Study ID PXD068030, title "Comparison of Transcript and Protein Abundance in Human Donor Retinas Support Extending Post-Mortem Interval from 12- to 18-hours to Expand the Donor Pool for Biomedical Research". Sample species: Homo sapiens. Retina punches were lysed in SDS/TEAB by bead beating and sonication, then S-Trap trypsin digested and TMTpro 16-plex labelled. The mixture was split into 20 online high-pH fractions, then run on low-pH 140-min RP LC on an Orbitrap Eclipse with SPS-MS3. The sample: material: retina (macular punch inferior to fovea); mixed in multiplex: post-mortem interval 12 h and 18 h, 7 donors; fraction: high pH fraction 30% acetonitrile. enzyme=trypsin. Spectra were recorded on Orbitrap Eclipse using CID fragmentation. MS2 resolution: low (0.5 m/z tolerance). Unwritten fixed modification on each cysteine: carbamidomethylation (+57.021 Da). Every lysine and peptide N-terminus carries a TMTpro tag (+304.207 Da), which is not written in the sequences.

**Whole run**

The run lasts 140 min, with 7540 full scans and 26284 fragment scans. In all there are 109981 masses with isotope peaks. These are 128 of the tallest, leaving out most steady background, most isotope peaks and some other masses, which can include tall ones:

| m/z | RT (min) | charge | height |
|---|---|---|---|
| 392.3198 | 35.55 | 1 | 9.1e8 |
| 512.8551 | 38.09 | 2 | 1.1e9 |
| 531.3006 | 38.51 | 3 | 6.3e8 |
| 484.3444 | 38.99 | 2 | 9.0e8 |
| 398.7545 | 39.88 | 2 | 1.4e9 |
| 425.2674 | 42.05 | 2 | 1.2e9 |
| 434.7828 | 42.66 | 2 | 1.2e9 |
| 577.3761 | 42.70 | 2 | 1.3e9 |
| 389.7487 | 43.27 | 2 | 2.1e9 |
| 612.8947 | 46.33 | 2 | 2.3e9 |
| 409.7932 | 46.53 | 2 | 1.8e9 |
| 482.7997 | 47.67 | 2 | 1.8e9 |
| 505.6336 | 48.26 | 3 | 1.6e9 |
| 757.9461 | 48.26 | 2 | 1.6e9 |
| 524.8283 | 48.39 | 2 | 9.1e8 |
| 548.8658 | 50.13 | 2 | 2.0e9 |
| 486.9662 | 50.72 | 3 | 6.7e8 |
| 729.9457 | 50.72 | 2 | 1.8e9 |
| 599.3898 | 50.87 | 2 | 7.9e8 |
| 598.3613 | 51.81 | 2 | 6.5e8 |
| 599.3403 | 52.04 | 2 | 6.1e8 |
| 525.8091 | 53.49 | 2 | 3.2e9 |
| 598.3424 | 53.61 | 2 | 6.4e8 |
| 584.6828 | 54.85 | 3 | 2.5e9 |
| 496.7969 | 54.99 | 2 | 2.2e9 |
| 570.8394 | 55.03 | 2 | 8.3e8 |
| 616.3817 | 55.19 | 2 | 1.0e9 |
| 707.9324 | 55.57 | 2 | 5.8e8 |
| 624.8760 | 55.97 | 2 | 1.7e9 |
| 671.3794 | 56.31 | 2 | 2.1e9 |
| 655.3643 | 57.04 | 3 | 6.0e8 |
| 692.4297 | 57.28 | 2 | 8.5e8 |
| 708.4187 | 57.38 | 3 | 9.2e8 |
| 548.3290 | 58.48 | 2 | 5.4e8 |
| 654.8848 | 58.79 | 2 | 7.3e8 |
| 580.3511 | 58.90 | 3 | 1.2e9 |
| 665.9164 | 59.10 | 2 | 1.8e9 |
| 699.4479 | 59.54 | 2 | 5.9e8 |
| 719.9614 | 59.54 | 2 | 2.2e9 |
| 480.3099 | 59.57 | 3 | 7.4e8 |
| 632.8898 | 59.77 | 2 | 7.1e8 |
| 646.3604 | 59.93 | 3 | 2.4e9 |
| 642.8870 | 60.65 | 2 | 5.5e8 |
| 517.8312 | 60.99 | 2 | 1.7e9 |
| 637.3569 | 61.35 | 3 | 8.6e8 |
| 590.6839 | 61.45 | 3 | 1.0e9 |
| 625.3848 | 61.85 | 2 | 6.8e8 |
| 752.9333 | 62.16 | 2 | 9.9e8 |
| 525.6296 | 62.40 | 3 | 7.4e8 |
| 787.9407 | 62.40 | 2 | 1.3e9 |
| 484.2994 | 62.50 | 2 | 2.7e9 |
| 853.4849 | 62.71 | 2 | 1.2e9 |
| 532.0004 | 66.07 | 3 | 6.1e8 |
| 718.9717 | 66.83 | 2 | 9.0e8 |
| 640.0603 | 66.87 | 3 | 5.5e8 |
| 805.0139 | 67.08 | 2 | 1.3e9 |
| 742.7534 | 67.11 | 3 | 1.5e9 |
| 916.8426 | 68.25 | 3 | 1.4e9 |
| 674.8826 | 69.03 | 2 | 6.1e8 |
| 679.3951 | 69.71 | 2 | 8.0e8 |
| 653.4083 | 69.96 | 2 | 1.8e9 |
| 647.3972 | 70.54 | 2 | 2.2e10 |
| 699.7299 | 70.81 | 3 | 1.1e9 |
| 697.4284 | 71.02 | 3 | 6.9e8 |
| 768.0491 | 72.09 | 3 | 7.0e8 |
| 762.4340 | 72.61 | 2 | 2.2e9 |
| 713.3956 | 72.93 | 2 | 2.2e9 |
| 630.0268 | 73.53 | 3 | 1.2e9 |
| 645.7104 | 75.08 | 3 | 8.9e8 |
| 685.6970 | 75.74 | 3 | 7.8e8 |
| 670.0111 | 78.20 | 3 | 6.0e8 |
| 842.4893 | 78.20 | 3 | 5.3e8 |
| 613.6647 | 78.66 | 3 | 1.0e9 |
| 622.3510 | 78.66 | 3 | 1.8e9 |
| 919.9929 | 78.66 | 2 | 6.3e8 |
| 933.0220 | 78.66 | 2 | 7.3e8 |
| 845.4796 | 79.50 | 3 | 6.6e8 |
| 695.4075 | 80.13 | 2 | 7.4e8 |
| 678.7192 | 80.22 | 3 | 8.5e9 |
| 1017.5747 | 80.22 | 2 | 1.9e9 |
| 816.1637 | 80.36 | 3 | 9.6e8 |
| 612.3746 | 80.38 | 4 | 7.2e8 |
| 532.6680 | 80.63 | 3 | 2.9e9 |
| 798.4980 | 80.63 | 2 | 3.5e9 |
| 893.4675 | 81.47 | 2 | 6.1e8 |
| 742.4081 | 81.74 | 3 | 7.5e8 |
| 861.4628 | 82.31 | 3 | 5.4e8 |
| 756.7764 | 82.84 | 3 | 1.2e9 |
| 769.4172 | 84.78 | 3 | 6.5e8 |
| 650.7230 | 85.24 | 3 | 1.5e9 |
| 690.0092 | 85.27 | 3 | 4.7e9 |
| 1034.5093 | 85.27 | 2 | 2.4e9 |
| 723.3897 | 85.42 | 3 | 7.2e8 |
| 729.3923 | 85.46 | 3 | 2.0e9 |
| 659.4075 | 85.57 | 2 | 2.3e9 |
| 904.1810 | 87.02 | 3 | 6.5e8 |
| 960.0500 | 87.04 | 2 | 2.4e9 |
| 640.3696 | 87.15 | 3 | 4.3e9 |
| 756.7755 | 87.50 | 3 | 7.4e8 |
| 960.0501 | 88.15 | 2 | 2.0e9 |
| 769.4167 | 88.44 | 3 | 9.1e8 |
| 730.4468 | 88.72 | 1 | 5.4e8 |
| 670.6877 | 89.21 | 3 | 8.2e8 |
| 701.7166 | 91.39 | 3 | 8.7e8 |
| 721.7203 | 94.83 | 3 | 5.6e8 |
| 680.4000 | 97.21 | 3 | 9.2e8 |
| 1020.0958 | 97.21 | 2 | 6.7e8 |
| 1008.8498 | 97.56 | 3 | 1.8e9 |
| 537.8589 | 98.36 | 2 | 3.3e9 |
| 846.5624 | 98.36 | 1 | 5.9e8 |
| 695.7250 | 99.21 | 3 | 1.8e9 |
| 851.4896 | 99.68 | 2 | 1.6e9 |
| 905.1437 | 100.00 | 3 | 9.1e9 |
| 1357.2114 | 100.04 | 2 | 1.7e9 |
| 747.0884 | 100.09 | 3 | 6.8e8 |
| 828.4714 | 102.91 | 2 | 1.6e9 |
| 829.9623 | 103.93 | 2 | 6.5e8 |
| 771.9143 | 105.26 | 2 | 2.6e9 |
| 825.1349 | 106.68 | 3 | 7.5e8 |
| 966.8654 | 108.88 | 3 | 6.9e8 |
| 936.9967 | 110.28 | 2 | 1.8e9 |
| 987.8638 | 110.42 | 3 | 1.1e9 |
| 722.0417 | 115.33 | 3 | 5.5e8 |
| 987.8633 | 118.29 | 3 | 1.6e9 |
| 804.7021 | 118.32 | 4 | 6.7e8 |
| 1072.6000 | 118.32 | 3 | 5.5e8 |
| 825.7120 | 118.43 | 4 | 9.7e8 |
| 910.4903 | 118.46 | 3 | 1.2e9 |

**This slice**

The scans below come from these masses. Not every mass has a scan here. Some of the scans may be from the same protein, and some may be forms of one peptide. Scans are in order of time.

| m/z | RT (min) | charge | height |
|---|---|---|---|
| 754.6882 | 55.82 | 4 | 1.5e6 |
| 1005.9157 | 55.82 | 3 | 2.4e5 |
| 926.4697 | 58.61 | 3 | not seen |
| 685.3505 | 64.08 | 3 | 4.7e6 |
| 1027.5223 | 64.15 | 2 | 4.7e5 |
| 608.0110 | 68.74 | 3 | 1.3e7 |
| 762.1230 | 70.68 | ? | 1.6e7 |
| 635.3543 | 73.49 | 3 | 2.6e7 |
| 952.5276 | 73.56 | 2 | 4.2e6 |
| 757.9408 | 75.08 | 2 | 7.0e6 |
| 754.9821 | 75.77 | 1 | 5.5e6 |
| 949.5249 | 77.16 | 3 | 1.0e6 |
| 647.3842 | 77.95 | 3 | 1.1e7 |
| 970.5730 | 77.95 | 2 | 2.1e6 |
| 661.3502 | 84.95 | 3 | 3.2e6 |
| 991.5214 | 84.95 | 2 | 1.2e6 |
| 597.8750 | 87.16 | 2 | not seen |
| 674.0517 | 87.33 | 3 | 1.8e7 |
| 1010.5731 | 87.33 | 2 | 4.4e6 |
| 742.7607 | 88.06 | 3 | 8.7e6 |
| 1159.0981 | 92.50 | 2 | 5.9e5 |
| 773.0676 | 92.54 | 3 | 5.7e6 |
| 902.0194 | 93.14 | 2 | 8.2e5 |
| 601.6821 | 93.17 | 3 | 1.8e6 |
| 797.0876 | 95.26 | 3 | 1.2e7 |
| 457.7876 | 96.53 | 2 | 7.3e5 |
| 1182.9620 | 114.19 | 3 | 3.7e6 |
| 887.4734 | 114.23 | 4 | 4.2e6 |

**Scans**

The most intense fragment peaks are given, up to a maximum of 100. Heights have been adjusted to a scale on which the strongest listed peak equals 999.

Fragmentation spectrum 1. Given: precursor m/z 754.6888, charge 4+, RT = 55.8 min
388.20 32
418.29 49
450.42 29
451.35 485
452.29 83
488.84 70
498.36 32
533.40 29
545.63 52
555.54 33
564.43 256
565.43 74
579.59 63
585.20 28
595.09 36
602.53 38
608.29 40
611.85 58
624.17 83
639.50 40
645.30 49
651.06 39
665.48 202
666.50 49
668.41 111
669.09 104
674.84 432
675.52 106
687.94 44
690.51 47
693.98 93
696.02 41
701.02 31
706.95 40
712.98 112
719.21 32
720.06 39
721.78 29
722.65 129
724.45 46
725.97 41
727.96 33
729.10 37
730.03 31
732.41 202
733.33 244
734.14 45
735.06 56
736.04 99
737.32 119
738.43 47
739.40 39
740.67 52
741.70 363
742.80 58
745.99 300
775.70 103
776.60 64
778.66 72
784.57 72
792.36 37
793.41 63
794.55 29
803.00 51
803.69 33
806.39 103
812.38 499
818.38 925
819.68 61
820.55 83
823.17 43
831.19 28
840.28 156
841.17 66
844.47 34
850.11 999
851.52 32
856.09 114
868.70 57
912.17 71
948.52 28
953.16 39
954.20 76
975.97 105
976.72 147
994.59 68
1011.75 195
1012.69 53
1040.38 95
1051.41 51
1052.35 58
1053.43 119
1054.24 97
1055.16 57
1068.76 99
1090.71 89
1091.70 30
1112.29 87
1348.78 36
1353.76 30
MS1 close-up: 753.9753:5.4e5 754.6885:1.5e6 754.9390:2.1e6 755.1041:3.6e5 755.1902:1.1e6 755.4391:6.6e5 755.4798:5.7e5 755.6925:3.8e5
Candidate peptides:
1. KTAAELLQSQGSQAGGSQTLK, 0.99
Peak annotations: 451.35 y1, 452.29 y1 M+1, 564.43 y2, 565.43 y2 M+1, 665.48 y3, 666.50 y3 M+1, 668.41 b7++, 732.41 b8++, 733.33 y12++, 737.32 b1, 738.43 b1 M+1, 793.41 y4, 794.55 y4 M+1, 820.55 b2-H2O, 840.28 b10++, 954.20 y16++, 975.97 b13++, 994.59 y7, 1011.75 b14++, 1040.38 b15++, 1068.76 b16++, 1112.29 b17++

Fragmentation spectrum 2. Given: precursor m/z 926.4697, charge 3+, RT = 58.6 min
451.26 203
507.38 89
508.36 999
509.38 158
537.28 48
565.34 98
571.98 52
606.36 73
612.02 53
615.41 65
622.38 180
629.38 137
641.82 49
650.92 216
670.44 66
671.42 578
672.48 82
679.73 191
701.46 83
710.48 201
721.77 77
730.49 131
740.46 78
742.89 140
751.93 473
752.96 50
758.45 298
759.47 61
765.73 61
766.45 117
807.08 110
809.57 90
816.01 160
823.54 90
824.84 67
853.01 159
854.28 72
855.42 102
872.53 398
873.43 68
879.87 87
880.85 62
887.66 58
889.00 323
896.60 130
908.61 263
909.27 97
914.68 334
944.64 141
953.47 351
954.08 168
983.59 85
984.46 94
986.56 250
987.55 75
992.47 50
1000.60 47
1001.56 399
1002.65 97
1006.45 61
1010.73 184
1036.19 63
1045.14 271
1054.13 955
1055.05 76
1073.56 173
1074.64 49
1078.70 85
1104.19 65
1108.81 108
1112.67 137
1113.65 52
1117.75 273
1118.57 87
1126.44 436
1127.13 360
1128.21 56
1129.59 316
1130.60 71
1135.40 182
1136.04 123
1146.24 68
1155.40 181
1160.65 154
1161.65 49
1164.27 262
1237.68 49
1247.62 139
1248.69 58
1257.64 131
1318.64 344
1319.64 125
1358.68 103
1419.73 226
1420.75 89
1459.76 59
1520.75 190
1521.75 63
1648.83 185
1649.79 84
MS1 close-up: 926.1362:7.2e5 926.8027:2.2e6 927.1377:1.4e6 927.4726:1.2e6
Candidate peptides:
1. GFLGSGYSSSATTQQENSYGK, 0.99
Peak annotations: 451.26 y1, 508.36 y2, 565.34 y7++, 615.41 b10-H2O++, 622.38 b3, 629.38 y8++, 650.92 b11-H2O++, 671.42 y3, 672.48 y3 M+1, 701.46 b12-H2O++, 710.48 b12++, 730.49 y10++, 740.46 y4-H2O, 751.93 b13-H2O++, 758.45 y4, 759.47 y4 M+1, 766.45 b5, 809.57 y12++, 816.01 b14-H2O++, 823.54 b6, 824.84 b14++, 853.01 y13++, 855.42 y5-NH3, 872.53 y5, 873.43 y5 M+1, 889.00 b15++, 896.60 y14++, 944.64 b16-H2O++, 953.47 b16++, 986.56 b7, 987.55 b7 M+1, 1001.56 y6, 1002.65 y6 M+1, 1006.45 y16++, 1010.73 b17++, 1045.14 b18-H2O++, 1054.13 b18++, 1073.56 b8, 1074.64 b8 M+1, 1078.70 y18++, 1129.59 y7, 1130.60 y7 M+1, 1135.40 y19++ or b19++, 1160.65 b9, 1161.65 b9 M+1, 1164.27 b20++, 1247.62 b10, 1248.69 b10 M+1, 1257.64 y8, 1318.64 b11, 1319.64 b11 M+1, 1358.68 y9, 1419.73 b12, 1420.75 b12 M+1, 1459.76 y10, 1520.75 b13, 1521.75 b13 M+1, 1648.83 b14, 1649.79 b14 M+1

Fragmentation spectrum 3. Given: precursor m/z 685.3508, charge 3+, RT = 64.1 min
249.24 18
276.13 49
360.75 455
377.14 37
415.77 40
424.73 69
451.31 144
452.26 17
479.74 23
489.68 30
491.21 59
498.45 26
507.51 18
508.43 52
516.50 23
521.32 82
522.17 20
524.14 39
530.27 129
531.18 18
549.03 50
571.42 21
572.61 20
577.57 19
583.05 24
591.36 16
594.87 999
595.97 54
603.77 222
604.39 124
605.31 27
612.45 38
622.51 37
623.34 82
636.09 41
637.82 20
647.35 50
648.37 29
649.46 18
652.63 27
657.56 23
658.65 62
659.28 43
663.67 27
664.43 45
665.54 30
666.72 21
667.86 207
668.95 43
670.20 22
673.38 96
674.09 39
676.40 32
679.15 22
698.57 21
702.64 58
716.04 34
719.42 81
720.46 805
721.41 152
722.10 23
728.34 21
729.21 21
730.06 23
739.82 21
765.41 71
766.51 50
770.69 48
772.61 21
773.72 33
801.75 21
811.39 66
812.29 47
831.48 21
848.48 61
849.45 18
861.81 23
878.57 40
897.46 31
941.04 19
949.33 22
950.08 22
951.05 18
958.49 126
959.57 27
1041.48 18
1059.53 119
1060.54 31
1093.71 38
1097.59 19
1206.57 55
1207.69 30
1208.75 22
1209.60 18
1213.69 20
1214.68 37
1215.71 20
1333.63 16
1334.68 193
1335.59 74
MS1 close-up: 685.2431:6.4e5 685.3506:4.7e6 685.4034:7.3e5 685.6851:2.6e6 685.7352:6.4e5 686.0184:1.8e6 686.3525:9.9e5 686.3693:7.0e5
Candidate peptides:
1. SCCVFTFQPN(+0.98)GK, 0.98
Peak annotations: 360.75 y4++, 451.31 y1, 452.26 y1 M+1, 498.45 y6++, 508.43 y2, 521.32 b6-H2O++, 530.27 b6++, 594.87 b7-H2O++, 603.77 b7++, 622.51 y8++, 623.34 y3, 667.86 b8++, 720.46 y4, 721.41 y4 M+1, 811.39 b4, 831.48 y5-NH3, 848.48 y5, 849.45 y5 M+1, 958.49 b5, 959.57 b5 M+1, 1059.53 b6, 1060.54 b6 M+1, 1206.57 b7, 1207.69 b7 M+1, 1334.68 b8, 1335.59 b8 M+1

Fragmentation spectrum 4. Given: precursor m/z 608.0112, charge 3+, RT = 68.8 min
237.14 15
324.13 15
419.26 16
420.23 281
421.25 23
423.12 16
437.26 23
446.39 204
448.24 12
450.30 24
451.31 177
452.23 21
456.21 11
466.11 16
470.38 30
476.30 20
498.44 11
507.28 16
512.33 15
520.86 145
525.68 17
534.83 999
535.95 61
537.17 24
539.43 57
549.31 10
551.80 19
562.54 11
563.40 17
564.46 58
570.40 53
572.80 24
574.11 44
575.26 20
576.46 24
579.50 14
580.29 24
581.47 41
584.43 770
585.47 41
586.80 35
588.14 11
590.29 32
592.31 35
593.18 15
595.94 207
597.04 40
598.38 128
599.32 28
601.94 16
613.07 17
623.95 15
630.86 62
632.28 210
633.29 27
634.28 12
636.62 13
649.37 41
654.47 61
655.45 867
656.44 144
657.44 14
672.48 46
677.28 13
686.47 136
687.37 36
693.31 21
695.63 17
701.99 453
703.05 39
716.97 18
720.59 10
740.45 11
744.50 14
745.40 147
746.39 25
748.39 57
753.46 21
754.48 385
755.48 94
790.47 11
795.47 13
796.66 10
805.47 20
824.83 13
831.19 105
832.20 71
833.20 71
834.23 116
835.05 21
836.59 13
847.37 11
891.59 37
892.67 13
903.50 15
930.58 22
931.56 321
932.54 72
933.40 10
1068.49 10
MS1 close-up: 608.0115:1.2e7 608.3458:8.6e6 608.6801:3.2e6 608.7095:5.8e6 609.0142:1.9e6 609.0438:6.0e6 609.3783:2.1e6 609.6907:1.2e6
Candidate peptides:
1. DPDIWHVGFK, 0.99
Peak annotations: 420.23 b1, 421.25 b1 M+1, 446.39 y5++, 451.31 y1, 452.23 y1 M+1, 534.83 b6++, 539.43 y6++, 584.43 b7++, 595.94 y7++, 598.38 y2, 599.32 y2 M+1, 632.28 b3, 633.29 b3 M+1, 655.45 y3, 656.44 y3 M+1, 686.47 b9++, 701.99 y9++, 745.40 b4, 746.39 b4 M+1, 754.48 y4, 755.48 y4 M+1, 891.59 y5, 892.67 y5 M+1, 931.56 b5, 932.54 b5 M+1

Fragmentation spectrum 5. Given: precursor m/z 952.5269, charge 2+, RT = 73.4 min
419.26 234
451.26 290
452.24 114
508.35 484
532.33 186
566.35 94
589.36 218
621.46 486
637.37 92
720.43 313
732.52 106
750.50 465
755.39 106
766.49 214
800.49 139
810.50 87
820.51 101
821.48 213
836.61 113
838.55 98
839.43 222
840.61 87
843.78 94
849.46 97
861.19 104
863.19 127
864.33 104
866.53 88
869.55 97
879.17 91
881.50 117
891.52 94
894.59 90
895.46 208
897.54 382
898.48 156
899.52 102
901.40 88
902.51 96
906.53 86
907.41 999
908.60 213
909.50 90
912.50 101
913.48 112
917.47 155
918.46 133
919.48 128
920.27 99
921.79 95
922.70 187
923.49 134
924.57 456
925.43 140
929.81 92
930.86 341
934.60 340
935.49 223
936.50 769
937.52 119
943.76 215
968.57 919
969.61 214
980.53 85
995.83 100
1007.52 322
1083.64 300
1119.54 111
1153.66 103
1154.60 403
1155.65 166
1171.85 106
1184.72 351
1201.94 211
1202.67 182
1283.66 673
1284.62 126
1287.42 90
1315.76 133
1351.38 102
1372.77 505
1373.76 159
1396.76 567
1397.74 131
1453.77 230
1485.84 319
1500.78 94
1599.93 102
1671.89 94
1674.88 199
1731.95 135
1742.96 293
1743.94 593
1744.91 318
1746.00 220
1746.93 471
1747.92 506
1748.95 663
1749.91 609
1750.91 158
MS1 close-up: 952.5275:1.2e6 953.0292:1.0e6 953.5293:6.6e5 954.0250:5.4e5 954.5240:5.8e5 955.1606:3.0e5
Candidate peptides:
1. NLGMTDAFELGK, 0.99
Peak annotations: 419.26 b1, 451.26 y1, 452.24 y1 M+1, 508.35 y2, 532.33 b2, 589.36 b3, 621.46 y3, 720.43 b4, 732.52 y4-H2O, 750.50 y4, 821.48 b5, 897.54 y5, 898.48 y5 M+1, 936.50 b6, 937.52 b6 M+1, 943.76 parent-H2O++, 968.57 y6, 969.61 y6 M+1, 1007.52 b7, 1083.64 y7, 1154.60 b8, 1155.65 b8 M+1, 1184.72 y8, 1283.66 b9, 1284.62 b9 M+1, 1315.76 y9, 1372.77 y10, 1373.76 y10 M+1, 1396.76 b10, 1397.74 b10 M+1, 1453.77 b11, 1485.84 y11

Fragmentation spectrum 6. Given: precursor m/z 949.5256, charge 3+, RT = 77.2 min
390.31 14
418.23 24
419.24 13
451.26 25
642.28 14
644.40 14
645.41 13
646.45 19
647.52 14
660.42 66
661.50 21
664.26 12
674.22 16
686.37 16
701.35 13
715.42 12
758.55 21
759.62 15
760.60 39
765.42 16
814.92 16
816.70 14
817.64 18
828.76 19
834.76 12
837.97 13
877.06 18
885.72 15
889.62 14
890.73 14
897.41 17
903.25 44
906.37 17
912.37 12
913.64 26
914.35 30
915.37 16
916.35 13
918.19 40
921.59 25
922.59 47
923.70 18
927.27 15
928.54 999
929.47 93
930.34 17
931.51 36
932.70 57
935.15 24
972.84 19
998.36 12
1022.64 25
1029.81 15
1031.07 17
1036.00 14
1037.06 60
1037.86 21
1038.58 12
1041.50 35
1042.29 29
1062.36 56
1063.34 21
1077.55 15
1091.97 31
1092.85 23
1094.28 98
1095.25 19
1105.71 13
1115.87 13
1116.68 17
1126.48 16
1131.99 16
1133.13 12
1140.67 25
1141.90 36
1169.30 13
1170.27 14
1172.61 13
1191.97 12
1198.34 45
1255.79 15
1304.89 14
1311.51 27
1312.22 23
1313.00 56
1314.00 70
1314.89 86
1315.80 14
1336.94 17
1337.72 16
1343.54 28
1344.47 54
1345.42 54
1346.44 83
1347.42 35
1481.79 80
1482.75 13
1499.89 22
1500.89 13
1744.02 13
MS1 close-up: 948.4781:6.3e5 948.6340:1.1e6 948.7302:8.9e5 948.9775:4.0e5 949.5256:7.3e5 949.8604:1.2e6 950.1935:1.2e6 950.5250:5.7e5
Candidate peptides:
1. M(+15.99)IVTPQSNRPVMGIVQDTLTAVR, 0.99
Peak annotations: 660.42 y6, 661.50 y6 M+1, 903.25 y8, 928.54 y17++, 1041.50 y19++, 1091.97 y20++, 1094.28 b17++

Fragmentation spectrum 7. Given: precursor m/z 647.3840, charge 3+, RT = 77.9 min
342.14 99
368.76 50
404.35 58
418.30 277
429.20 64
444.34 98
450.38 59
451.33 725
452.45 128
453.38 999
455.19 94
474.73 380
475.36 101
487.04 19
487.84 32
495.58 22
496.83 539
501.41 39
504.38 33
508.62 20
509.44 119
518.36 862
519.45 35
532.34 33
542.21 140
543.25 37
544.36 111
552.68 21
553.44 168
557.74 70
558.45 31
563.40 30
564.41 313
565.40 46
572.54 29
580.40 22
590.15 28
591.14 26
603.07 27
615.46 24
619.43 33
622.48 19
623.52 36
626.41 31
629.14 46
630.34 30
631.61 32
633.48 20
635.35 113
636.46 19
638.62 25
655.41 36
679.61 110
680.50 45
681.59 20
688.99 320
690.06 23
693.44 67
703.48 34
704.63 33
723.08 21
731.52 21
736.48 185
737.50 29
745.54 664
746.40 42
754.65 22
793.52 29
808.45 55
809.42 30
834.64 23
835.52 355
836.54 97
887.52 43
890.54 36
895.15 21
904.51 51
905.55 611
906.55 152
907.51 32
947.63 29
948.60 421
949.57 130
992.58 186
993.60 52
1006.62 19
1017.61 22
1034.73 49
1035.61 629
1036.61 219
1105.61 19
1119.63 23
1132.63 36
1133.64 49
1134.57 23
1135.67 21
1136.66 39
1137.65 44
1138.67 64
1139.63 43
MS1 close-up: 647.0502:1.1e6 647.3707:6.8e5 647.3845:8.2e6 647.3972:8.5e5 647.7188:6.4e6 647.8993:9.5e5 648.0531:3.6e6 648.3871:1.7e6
Candidate peptides:
1. VQFGVLSPDELK, 0.99
Peak annotations: 404.35 b1, 418.30 b5++, 451.33 y1, 452.45 y1 M+1, 453.38 y5++, 474.73 b6++, 496.83 y6++, 504.38 a2, 509.44 b7-H2O++, 518.36 b7++, 532.34 b2, 544.36 y7-H2O++, 553.44 y7++, 564.41 y2, 565.40 y2 M+1, 688.99 b10++, 693.44 y3, 736.48 b4, 737.50 b4 M+1, 745.54 b11++, 808.45 y4, 809.42 y4 M+1, 835.52 b5, 836.54 b5 M+1, 887.52 y5-H2O, 905.55 y5, 906.55 y5 M+1, 948.60 b6, 949.57 b6 M+1, 992.58 y6, 993.60 y6 M+1, 1035.61 b7, 1036.61 b7 M+1, 1105.61 y7, 1132.63 b8

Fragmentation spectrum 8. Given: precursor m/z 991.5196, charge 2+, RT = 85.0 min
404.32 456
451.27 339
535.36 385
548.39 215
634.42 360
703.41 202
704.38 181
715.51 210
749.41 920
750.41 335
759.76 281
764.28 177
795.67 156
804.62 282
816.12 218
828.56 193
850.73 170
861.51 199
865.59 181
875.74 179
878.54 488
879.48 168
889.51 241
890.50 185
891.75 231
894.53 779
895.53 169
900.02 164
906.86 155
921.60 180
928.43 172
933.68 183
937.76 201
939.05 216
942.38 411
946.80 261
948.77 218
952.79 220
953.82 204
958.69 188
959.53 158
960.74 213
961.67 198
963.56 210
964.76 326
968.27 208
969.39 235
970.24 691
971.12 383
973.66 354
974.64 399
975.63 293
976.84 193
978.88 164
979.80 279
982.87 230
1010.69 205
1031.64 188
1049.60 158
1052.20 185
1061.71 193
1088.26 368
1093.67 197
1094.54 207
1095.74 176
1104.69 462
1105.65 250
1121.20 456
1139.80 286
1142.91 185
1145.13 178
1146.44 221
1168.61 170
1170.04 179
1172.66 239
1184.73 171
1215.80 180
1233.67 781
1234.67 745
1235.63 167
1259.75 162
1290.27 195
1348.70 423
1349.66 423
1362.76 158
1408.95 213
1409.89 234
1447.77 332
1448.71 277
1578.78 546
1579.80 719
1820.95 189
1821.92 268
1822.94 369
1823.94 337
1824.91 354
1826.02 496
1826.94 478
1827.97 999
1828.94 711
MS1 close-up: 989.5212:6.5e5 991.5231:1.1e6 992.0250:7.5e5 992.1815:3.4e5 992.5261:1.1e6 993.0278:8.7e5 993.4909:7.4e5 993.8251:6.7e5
Candidate peptides:
1. VMVDENTWTNLLSR, 0.99
Peak annotations: 404.32 b1, 535.36 b2, 634.42 b3, 703.41 y6, 749.41 b4, 750.41 b4 M+1, 878.54 b5, 879.48 b5 M+1, 889.51 y7, 1093.67 b7, 1104.69 y9, 1105.65 y9 M+1, 1233.67 y10, 1234.67 y10 M+1, 1348.70 y11, 1349.66 y11 M+1, 1362.76 b9-H2O, 1447.77 y12, 1448.71 y12 M+1, 1578.78 y13

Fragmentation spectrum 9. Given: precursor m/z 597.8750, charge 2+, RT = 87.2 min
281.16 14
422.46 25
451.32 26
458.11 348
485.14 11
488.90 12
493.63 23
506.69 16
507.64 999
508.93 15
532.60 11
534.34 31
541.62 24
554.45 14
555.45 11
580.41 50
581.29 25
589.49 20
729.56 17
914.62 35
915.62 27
Candidate peptides:
1. LVLVNAVY, 0.70
Peak annotations: 281.16 y2, 729.56 b4, 914.62 b6

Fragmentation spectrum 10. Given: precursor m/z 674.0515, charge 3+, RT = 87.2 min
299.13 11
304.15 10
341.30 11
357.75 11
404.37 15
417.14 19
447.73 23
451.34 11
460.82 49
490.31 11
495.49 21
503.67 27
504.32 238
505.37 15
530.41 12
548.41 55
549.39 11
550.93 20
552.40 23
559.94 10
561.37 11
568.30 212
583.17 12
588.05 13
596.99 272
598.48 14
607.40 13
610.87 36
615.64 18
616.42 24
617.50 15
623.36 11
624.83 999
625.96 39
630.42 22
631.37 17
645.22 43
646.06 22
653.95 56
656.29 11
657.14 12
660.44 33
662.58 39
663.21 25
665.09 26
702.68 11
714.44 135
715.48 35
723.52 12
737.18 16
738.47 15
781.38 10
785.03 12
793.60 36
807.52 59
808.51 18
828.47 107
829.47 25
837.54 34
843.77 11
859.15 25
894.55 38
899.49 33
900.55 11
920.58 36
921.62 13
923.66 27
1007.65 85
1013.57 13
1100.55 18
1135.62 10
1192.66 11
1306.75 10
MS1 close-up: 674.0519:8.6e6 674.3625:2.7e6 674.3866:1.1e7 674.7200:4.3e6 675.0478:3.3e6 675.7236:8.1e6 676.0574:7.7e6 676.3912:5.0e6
Candidate peptides:
1. ELLFLSNANPSLLER, 0.99
Peak annotations: 504.32 b6++, 550.93 y10++, 552.40 b7-H2O++, 596.99 b8++, 653.95 b9++, 660.44 b3, 714.44 y6, 715.48 y6 M+1, 793.60 b12-H2O++, 807.52 b4, 808.51 b4 M+1, 828.47 y7, 829.47 y7 M+1, 859.15 b13++, 899.49 y8, 900.55 y8 M+1, 920.58 b5, 921.62 b5 M+1, 923.66 b14++, 1007.65 b6, 1013.57 y9, 1306.75 b9

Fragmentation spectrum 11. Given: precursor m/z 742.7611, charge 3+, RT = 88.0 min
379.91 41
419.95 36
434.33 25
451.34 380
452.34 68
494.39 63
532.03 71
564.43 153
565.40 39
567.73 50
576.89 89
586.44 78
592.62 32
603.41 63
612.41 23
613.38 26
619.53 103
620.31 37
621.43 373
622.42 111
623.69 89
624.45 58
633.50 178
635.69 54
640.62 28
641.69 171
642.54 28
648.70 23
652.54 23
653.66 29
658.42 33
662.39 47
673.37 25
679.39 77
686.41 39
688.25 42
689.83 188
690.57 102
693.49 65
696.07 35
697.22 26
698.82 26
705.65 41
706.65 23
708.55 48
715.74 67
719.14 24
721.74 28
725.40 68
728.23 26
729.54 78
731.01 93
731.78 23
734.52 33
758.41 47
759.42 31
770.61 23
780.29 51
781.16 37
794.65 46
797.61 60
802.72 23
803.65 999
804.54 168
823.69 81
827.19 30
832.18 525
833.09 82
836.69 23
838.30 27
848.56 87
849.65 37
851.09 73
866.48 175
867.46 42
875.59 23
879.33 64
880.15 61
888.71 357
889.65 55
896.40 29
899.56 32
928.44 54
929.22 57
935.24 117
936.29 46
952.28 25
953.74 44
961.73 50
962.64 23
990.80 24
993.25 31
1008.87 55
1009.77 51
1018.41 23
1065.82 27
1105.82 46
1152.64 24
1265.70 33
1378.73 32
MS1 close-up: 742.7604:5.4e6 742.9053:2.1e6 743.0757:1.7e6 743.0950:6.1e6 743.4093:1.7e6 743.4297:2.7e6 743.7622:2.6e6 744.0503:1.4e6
Candidate peptides:
1. SAEQM(+15.99)IGDIINLGLK, 0.90
Peak annotations: 451.34 y1, 452.34 y1 M+1, 564.43 y2, 565.40 y2 M+1, 576.89 b8++, 621.43 y3, 622.42 y3 M+1, 623.69 y9++, 633.50 b9++, 689.83 b10++, 734.52 y4, 803.65 b12++, 832.18 b13++, 848.56 y5, 849.65 y5 M+1, 888.71 b14++, 961.73 y6, 962.64 y6 M+1, 1152.64 b8, 1265.70 b9, 1378.73 b10

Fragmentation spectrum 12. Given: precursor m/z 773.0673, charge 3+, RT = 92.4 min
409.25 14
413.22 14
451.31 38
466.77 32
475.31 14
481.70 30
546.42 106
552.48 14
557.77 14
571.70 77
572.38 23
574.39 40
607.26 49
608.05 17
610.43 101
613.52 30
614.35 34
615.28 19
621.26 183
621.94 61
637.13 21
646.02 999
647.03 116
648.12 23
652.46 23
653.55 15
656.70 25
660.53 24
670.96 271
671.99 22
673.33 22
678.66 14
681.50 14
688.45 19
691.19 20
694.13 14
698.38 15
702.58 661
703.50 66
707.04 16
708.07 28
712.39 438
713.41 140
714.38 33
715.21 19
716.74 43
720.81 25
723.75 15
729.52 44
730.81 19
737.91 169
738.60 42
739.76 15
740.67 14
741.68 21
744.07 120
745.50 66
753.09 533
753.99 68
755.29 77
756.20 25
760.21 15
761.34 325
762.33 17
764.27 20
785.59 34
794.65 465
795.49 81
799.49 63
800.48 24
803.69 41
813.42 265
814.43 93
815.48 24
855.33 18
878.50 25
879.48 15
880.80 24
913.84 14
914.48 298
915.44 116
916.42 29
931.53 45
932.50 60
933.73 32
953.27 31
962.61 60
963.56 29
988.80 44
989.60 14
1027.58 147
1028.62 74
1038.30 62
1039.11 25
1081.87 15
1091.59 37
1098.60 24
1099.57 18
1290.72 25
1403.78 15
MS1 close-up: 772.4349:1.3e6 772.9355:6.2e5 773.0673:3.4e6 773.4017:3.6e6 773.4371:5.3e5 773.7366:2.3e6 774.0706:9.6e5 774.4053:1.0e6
Candidate peptides:
1. ALYFYEQAITTPAMAVSH, 0.90
Peak annotations: 546.42 b6++, 610.43 b7++, 646.02 b8++, 652.46 b3, 702.58 b9++, 712.39 y7, 713.41 y7 M+1, 744.07 b10-H2O++, 753.09 b10++, 794.65 b11-H2O++, 799.49 b4, 800.48 b4 M+1, 813.42 y8, 814.43 y8 M+1, 914.48 y9, 915.44 y9 M+1, 962.61 b5, 963.56 b5 M+1, 1027.58 y10, 1028.62 y10 M+1, 1091.59 b6, 1098.60 y11, 1099.57 y11 M+1, 1290.72 b8

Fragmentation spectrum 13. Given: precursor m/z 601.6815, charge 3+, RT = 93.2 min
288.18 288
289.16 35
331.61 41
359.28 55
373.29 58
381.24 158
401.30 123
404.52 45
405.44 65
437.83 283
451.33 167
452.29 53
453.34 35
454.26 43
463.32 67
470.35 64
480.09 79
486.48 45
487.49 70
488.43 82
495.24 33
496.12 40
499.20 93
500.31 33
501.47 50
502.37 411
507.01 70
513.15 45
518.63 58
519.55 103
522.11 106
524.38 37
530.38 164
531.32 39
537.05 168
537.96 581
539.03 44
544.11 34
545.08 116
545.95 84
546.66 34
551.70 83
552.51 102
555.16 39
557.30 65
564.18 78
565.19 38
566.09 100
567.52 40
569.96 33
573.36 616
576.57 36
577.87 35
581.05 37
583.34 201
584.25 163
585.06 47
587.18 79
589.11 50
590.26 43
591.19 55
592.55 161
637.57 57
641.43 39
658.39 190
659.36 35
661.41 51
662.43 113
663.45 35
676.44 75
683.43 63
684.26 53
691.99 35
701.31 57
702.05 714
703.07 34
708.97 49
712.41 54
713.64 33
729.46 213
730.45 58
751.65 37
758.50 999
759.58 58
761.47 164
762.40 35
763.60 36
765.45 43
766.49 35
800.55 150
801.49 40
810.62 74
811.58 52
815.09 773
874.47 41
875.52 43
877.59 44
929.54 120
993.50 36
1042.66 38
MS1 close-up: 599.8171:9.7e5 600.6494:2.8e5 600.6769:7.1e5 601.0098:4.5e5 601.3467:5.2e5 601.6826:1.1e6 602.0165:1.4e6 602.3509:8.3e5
Candidate peptides:
1. NTAAVLEAAQELLR, 0.99
Peak annotations: 288.18 y2, 401.30 y3, 437.83 b6++, 502.37 b7++, 522.11 y9++, 530.38 y4, 531.32 y4 M+1, 537.96 b8++, 573.36 b9++ or b3-H2O, 658.39 y5, 659.36 y5 M+1, 662.43 b4, 663.45 b4 M+1, 702.05 b11++, 729.46 y6, 730.45 y6 M+1, 758.50 b12++, 761.47 b5, 762.40 b5 M+1, 800.55 y7, 801.49 y7 M+1, 815.09 b13++, 874.47 b6, 929.54 y8, 1042.66 y9

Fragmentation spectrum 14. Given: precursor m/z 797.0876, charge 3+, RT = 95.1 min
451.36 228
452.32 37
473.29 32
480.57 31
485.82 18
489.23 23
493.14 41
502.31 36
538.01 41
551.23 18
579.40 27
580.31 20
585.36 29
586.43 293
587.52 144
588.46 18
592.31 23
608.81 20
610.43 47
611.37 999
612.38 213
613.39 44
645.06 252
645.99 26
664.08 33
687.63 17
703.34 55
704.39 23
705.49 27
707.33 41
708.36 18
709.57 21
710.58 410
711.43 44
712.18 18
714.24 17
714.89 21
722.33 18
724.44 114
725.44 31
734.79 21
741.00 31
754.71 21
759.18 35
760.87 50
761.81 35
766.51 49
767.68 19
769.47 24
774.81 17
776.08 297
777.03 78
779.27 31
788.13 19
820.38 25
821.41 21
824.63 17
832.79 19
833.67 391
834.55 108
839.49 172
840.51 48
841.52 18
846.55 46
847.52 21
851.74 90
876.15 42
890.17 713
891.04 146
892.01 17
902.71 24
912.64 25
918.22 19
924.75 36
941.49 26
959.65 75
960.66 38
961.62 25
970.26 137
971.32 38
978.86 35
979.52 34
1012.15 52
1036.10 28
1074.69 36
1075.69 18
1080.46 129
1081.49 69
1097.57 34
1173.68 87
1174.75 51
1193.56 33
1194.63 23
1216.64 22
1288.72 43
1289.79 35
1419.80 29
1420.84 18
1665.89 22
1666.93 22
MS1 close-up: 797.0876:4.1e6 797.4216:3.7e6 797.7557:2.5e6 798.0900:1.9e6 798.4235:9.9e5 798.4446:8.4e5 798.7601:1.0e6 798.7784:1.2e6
Candidate peptides:
1. PALPYLDVDMMDICK, 0.99
Peak annotations: 451.36 y1, 452.32 y1 M+1, 473.29 b2, 538.01 b7++, 586.43 b3, 611.37 y2, 612.38 y2 M+1, 645.06 b9++, 710.58 b10++, 724.44 y3, 725.44 y3 M+1, 776.08 b11++, 833.67 b12++, 839.49 y4, 840.51 y4 M+1, 846.55 b5, 847.52 b5 M+1, 890.17 b13++, 959.65 b6, 960.66 b6 M+1, 970.26 b14++, 1074.69 b7, 1075.69 b7 M+1, 1173.68 b8, 1174.75 b8 M+1, 1216.64 y7, 1288.72 b9, 1289.79 b9 M+1, 1419.80 b10, 1420.84 b10 M+1, 1665.89 b12, 1666.93 b12 M+1

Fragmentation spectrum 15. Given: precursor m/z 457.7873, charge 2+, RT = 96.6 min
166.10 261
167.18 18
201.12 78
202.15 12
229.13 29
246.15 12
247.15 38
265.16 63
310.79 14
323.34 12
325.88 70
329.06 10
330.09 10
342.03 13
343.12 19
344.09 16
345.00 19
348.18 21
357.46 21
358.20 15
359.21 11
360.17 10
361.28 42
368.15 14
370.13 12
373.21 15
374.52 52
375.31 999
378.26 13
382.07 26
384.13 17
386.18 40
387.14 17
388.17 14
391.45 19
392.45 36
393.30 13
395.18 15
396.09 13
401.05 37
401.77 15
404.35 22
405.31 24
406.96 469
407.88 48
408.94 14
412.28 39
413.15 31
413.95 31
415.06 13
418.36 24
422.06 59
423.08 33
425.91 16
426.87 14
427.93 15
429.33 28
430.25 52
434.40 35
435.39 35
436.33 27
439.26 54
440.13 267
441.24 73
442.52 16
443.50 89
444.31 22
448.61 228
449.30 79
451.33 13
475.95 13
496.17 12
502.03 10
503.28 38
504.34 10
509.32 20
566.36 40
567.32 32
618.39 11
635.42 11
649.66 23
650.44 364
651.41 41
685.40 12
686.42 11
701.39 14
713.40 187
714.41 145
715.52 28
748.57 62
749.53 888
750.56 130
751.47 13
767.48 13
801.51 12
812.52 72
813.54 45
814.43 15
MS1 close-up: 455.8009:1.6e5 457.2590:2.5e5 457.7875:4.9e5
Candidate peptides: unknown

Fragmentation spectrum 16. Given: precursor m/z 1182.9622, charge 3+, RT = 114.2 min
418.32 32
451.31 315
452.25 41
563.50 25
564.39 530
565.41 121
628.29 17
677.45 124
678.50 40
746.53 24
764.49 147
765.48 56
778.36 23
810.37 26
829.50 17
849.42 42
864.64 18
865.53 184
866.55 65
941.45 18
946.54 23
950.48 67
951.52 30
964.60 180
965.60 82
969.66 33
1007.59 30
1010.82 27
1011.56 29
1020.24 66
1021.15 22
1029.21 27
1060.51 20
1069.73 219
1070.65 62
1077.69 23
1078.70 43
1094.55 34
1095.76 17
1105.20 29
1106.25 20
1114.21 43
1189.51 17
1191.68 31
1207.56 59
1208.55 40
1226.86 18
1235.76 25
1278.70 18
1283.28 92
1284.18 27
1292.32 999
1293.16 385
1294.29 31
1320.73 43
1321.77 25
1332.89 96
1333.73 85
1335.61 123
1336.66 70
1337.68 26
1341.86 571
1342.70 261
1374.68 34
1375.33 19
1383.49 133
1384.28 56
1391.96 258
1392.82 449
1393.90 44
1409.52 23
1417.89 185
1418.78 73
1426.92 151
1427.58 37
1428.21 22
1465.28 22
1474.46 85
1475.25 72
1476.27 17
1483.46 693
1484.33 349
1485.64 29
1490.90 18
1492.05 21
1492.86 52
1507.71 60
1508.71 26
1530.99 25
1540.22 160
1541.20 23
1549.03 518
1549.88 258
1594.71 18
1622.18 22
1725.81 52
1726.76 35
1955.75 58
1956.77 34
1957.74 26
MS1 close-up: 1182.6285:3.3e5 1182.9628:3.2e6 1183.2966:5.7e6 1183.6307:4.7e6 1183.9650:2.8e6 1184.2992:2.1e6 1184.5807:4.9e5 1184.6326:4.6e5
Candidate peptides:
1. LGTSDATGSLQGDSMTETVAENIVTSILK, 0.99
Peak annotations: 418.32 b1, 451.31 y1, 452.25 y1 M+1, 564.39 y2, 565.41 y2 M+1, 677.45 y3, 678.50 y3 M+1, 764.49 y4, 765.48 y4 M+1, 778.36 b5, 849.42 b6, 865.53 y5, 866.55 y5 M+1, 946.54 y6-H2O, 950.48 b7, 951.52 b7 M+1, 964.60 y6, 965.60 y6 M+1, 1007.59 b8, 1011.56 y16-H2O++, 1069.73 b19-H2O++ or y17-NH3++, 1077.69 y7, 1094.55 b9, 1114.21 b20++, 1191.68 y8, 1207.56 b10, 1208.55 b10 M+1, 1235.76 b22++, 1283.28 b23-H2O++, 1292.32 b23++, 1320.73 y9, 1321.77 y9 M+1, 1332.89 b24-H2O++, 1335.61 b11, 1336.66 b11 M+1, 1341.86 b24++, 1374.68 b12-H2O, 1391.96 b25++ or y10, 1426.92 b26-H2O++, 1483.46 b27-H2O++, 1490.90 y11, 1507.71 b13, 1508.71 b13 M+1, 1540.22 b28-H2O++ or b28-NH3++, 1549.03 b28++, 1594.71 b14, 1725.81 b15, 1726.76 b15 M+1, 1955.75 b17, 1956.77 b17 M+1

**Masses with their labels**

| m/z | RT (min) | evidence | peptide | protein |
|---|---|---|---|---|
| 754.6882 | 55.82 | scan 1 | KTAAELLQSQGSQAGGSQTLK | SEPTIN6 |
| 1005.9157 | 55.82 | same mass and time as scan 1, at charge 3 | KTAAELLQSQGSQAGGSQTLK | SEPTIN6 |
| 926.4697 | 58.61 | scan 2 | GFLGSGYSSSATTQQENSYGK | SYNM |
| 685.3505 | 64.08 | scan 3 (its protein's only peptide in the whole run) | SCCVFTFQPN(+0.98)GK | TRIM3 (rests on one peptide) |
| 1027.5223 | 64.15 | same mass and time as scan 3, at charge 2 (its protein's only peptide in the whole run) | SCCVFTFQPN(+0.98)GK | TRIM3 (rests on one peptide) |
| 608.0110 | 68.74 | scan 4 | DPDIWHVGFK | FTO |
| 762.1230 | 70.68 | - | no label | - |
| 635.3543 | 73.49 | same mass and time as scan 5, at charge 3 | NLGMTDAFELGK | SERPINB6 |
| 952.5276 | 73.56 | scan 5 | NLGMTDAFELGK | SERPINB6 |
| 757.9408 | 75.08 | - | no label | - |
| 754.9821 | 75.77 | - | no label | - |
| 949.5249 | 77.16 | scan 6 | M(+15.99)IVTPQSNRPVMGIVQDTLTAVR | POLR2A |
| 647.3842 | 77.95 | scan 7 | VQFGVLSPDELK | POLR2A |
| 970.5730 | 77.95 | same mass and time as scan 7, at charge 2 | VQFGVLSPDELK | POLR2A |
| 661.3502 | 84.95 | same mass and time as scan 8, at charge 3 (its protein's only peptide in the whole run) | VMVDENTWTNLLSR | CEP44 (rests on one peptide) |
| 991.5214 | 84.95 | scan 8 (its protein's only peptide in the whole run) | VMVDENTWTNLLSR | CEP44 (rests on one peptide) |
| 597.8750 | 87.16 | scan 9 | LVLVNAVY (uncertain) | SERPINB6 (or a close relative), if the peptide is right |
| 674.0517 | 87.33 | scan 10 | ELLFLSNANPSLLER | DAP3 |
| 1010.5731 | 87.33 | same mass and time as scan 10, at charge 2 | ELLFLSNANPSLLER | DAP3 |
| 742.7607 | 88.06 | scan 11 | SAEQM(+15.99)IGDIINLGLK | SYNM |
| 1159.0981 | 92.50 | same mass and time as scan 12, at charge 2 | ALYFYEQAITTPAMAVSH | COPS3 |
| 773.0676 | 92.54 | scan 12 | ALYFYEQAITTPAMAVSH | COPS3 |
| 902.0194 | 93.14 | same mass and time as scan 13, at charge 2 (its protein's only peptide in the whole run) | NTAAVLEAAQELLR | AFG2B (rests on one peptide) |
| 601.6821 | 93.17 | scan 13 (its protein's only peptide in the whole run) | NTAAVLEAAQELLR | AFG2B (rests on one peptide) |
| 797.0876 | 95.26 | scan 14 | PALPYLDVDMMDICK | COPS3 |
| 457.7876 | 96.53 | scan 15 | no label | - |
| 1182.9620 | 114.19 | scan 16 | LGTSDATGSLQGDSMTETVAENIVTSILK | SYNM |
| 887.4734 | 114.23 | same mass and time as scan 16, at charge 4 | LGTSDATGSLQGDSMTETVAENIVTSILK | SYNM |

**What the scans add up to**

- Scans 2, 11 and 16: 3 peptides of Synemin (SYNM, O15061). These scans cover residues 397-417, 620-648 and 721-735 of its 1565 residues.
- Scans 6 and 7: 2 peptides of DNA-directed RNA polymerase II subunit RPB1 (POLR2A, P24928). These scans cover residues 21-32 and 524-546 of its 1970 residues.
- Scans 12 and 14: 2 peptides of COP9 signalosome complex subunit 3 (COPS3, Q9UNS2). These scans cover residues 157-171 and 201-218 of its 423 residues.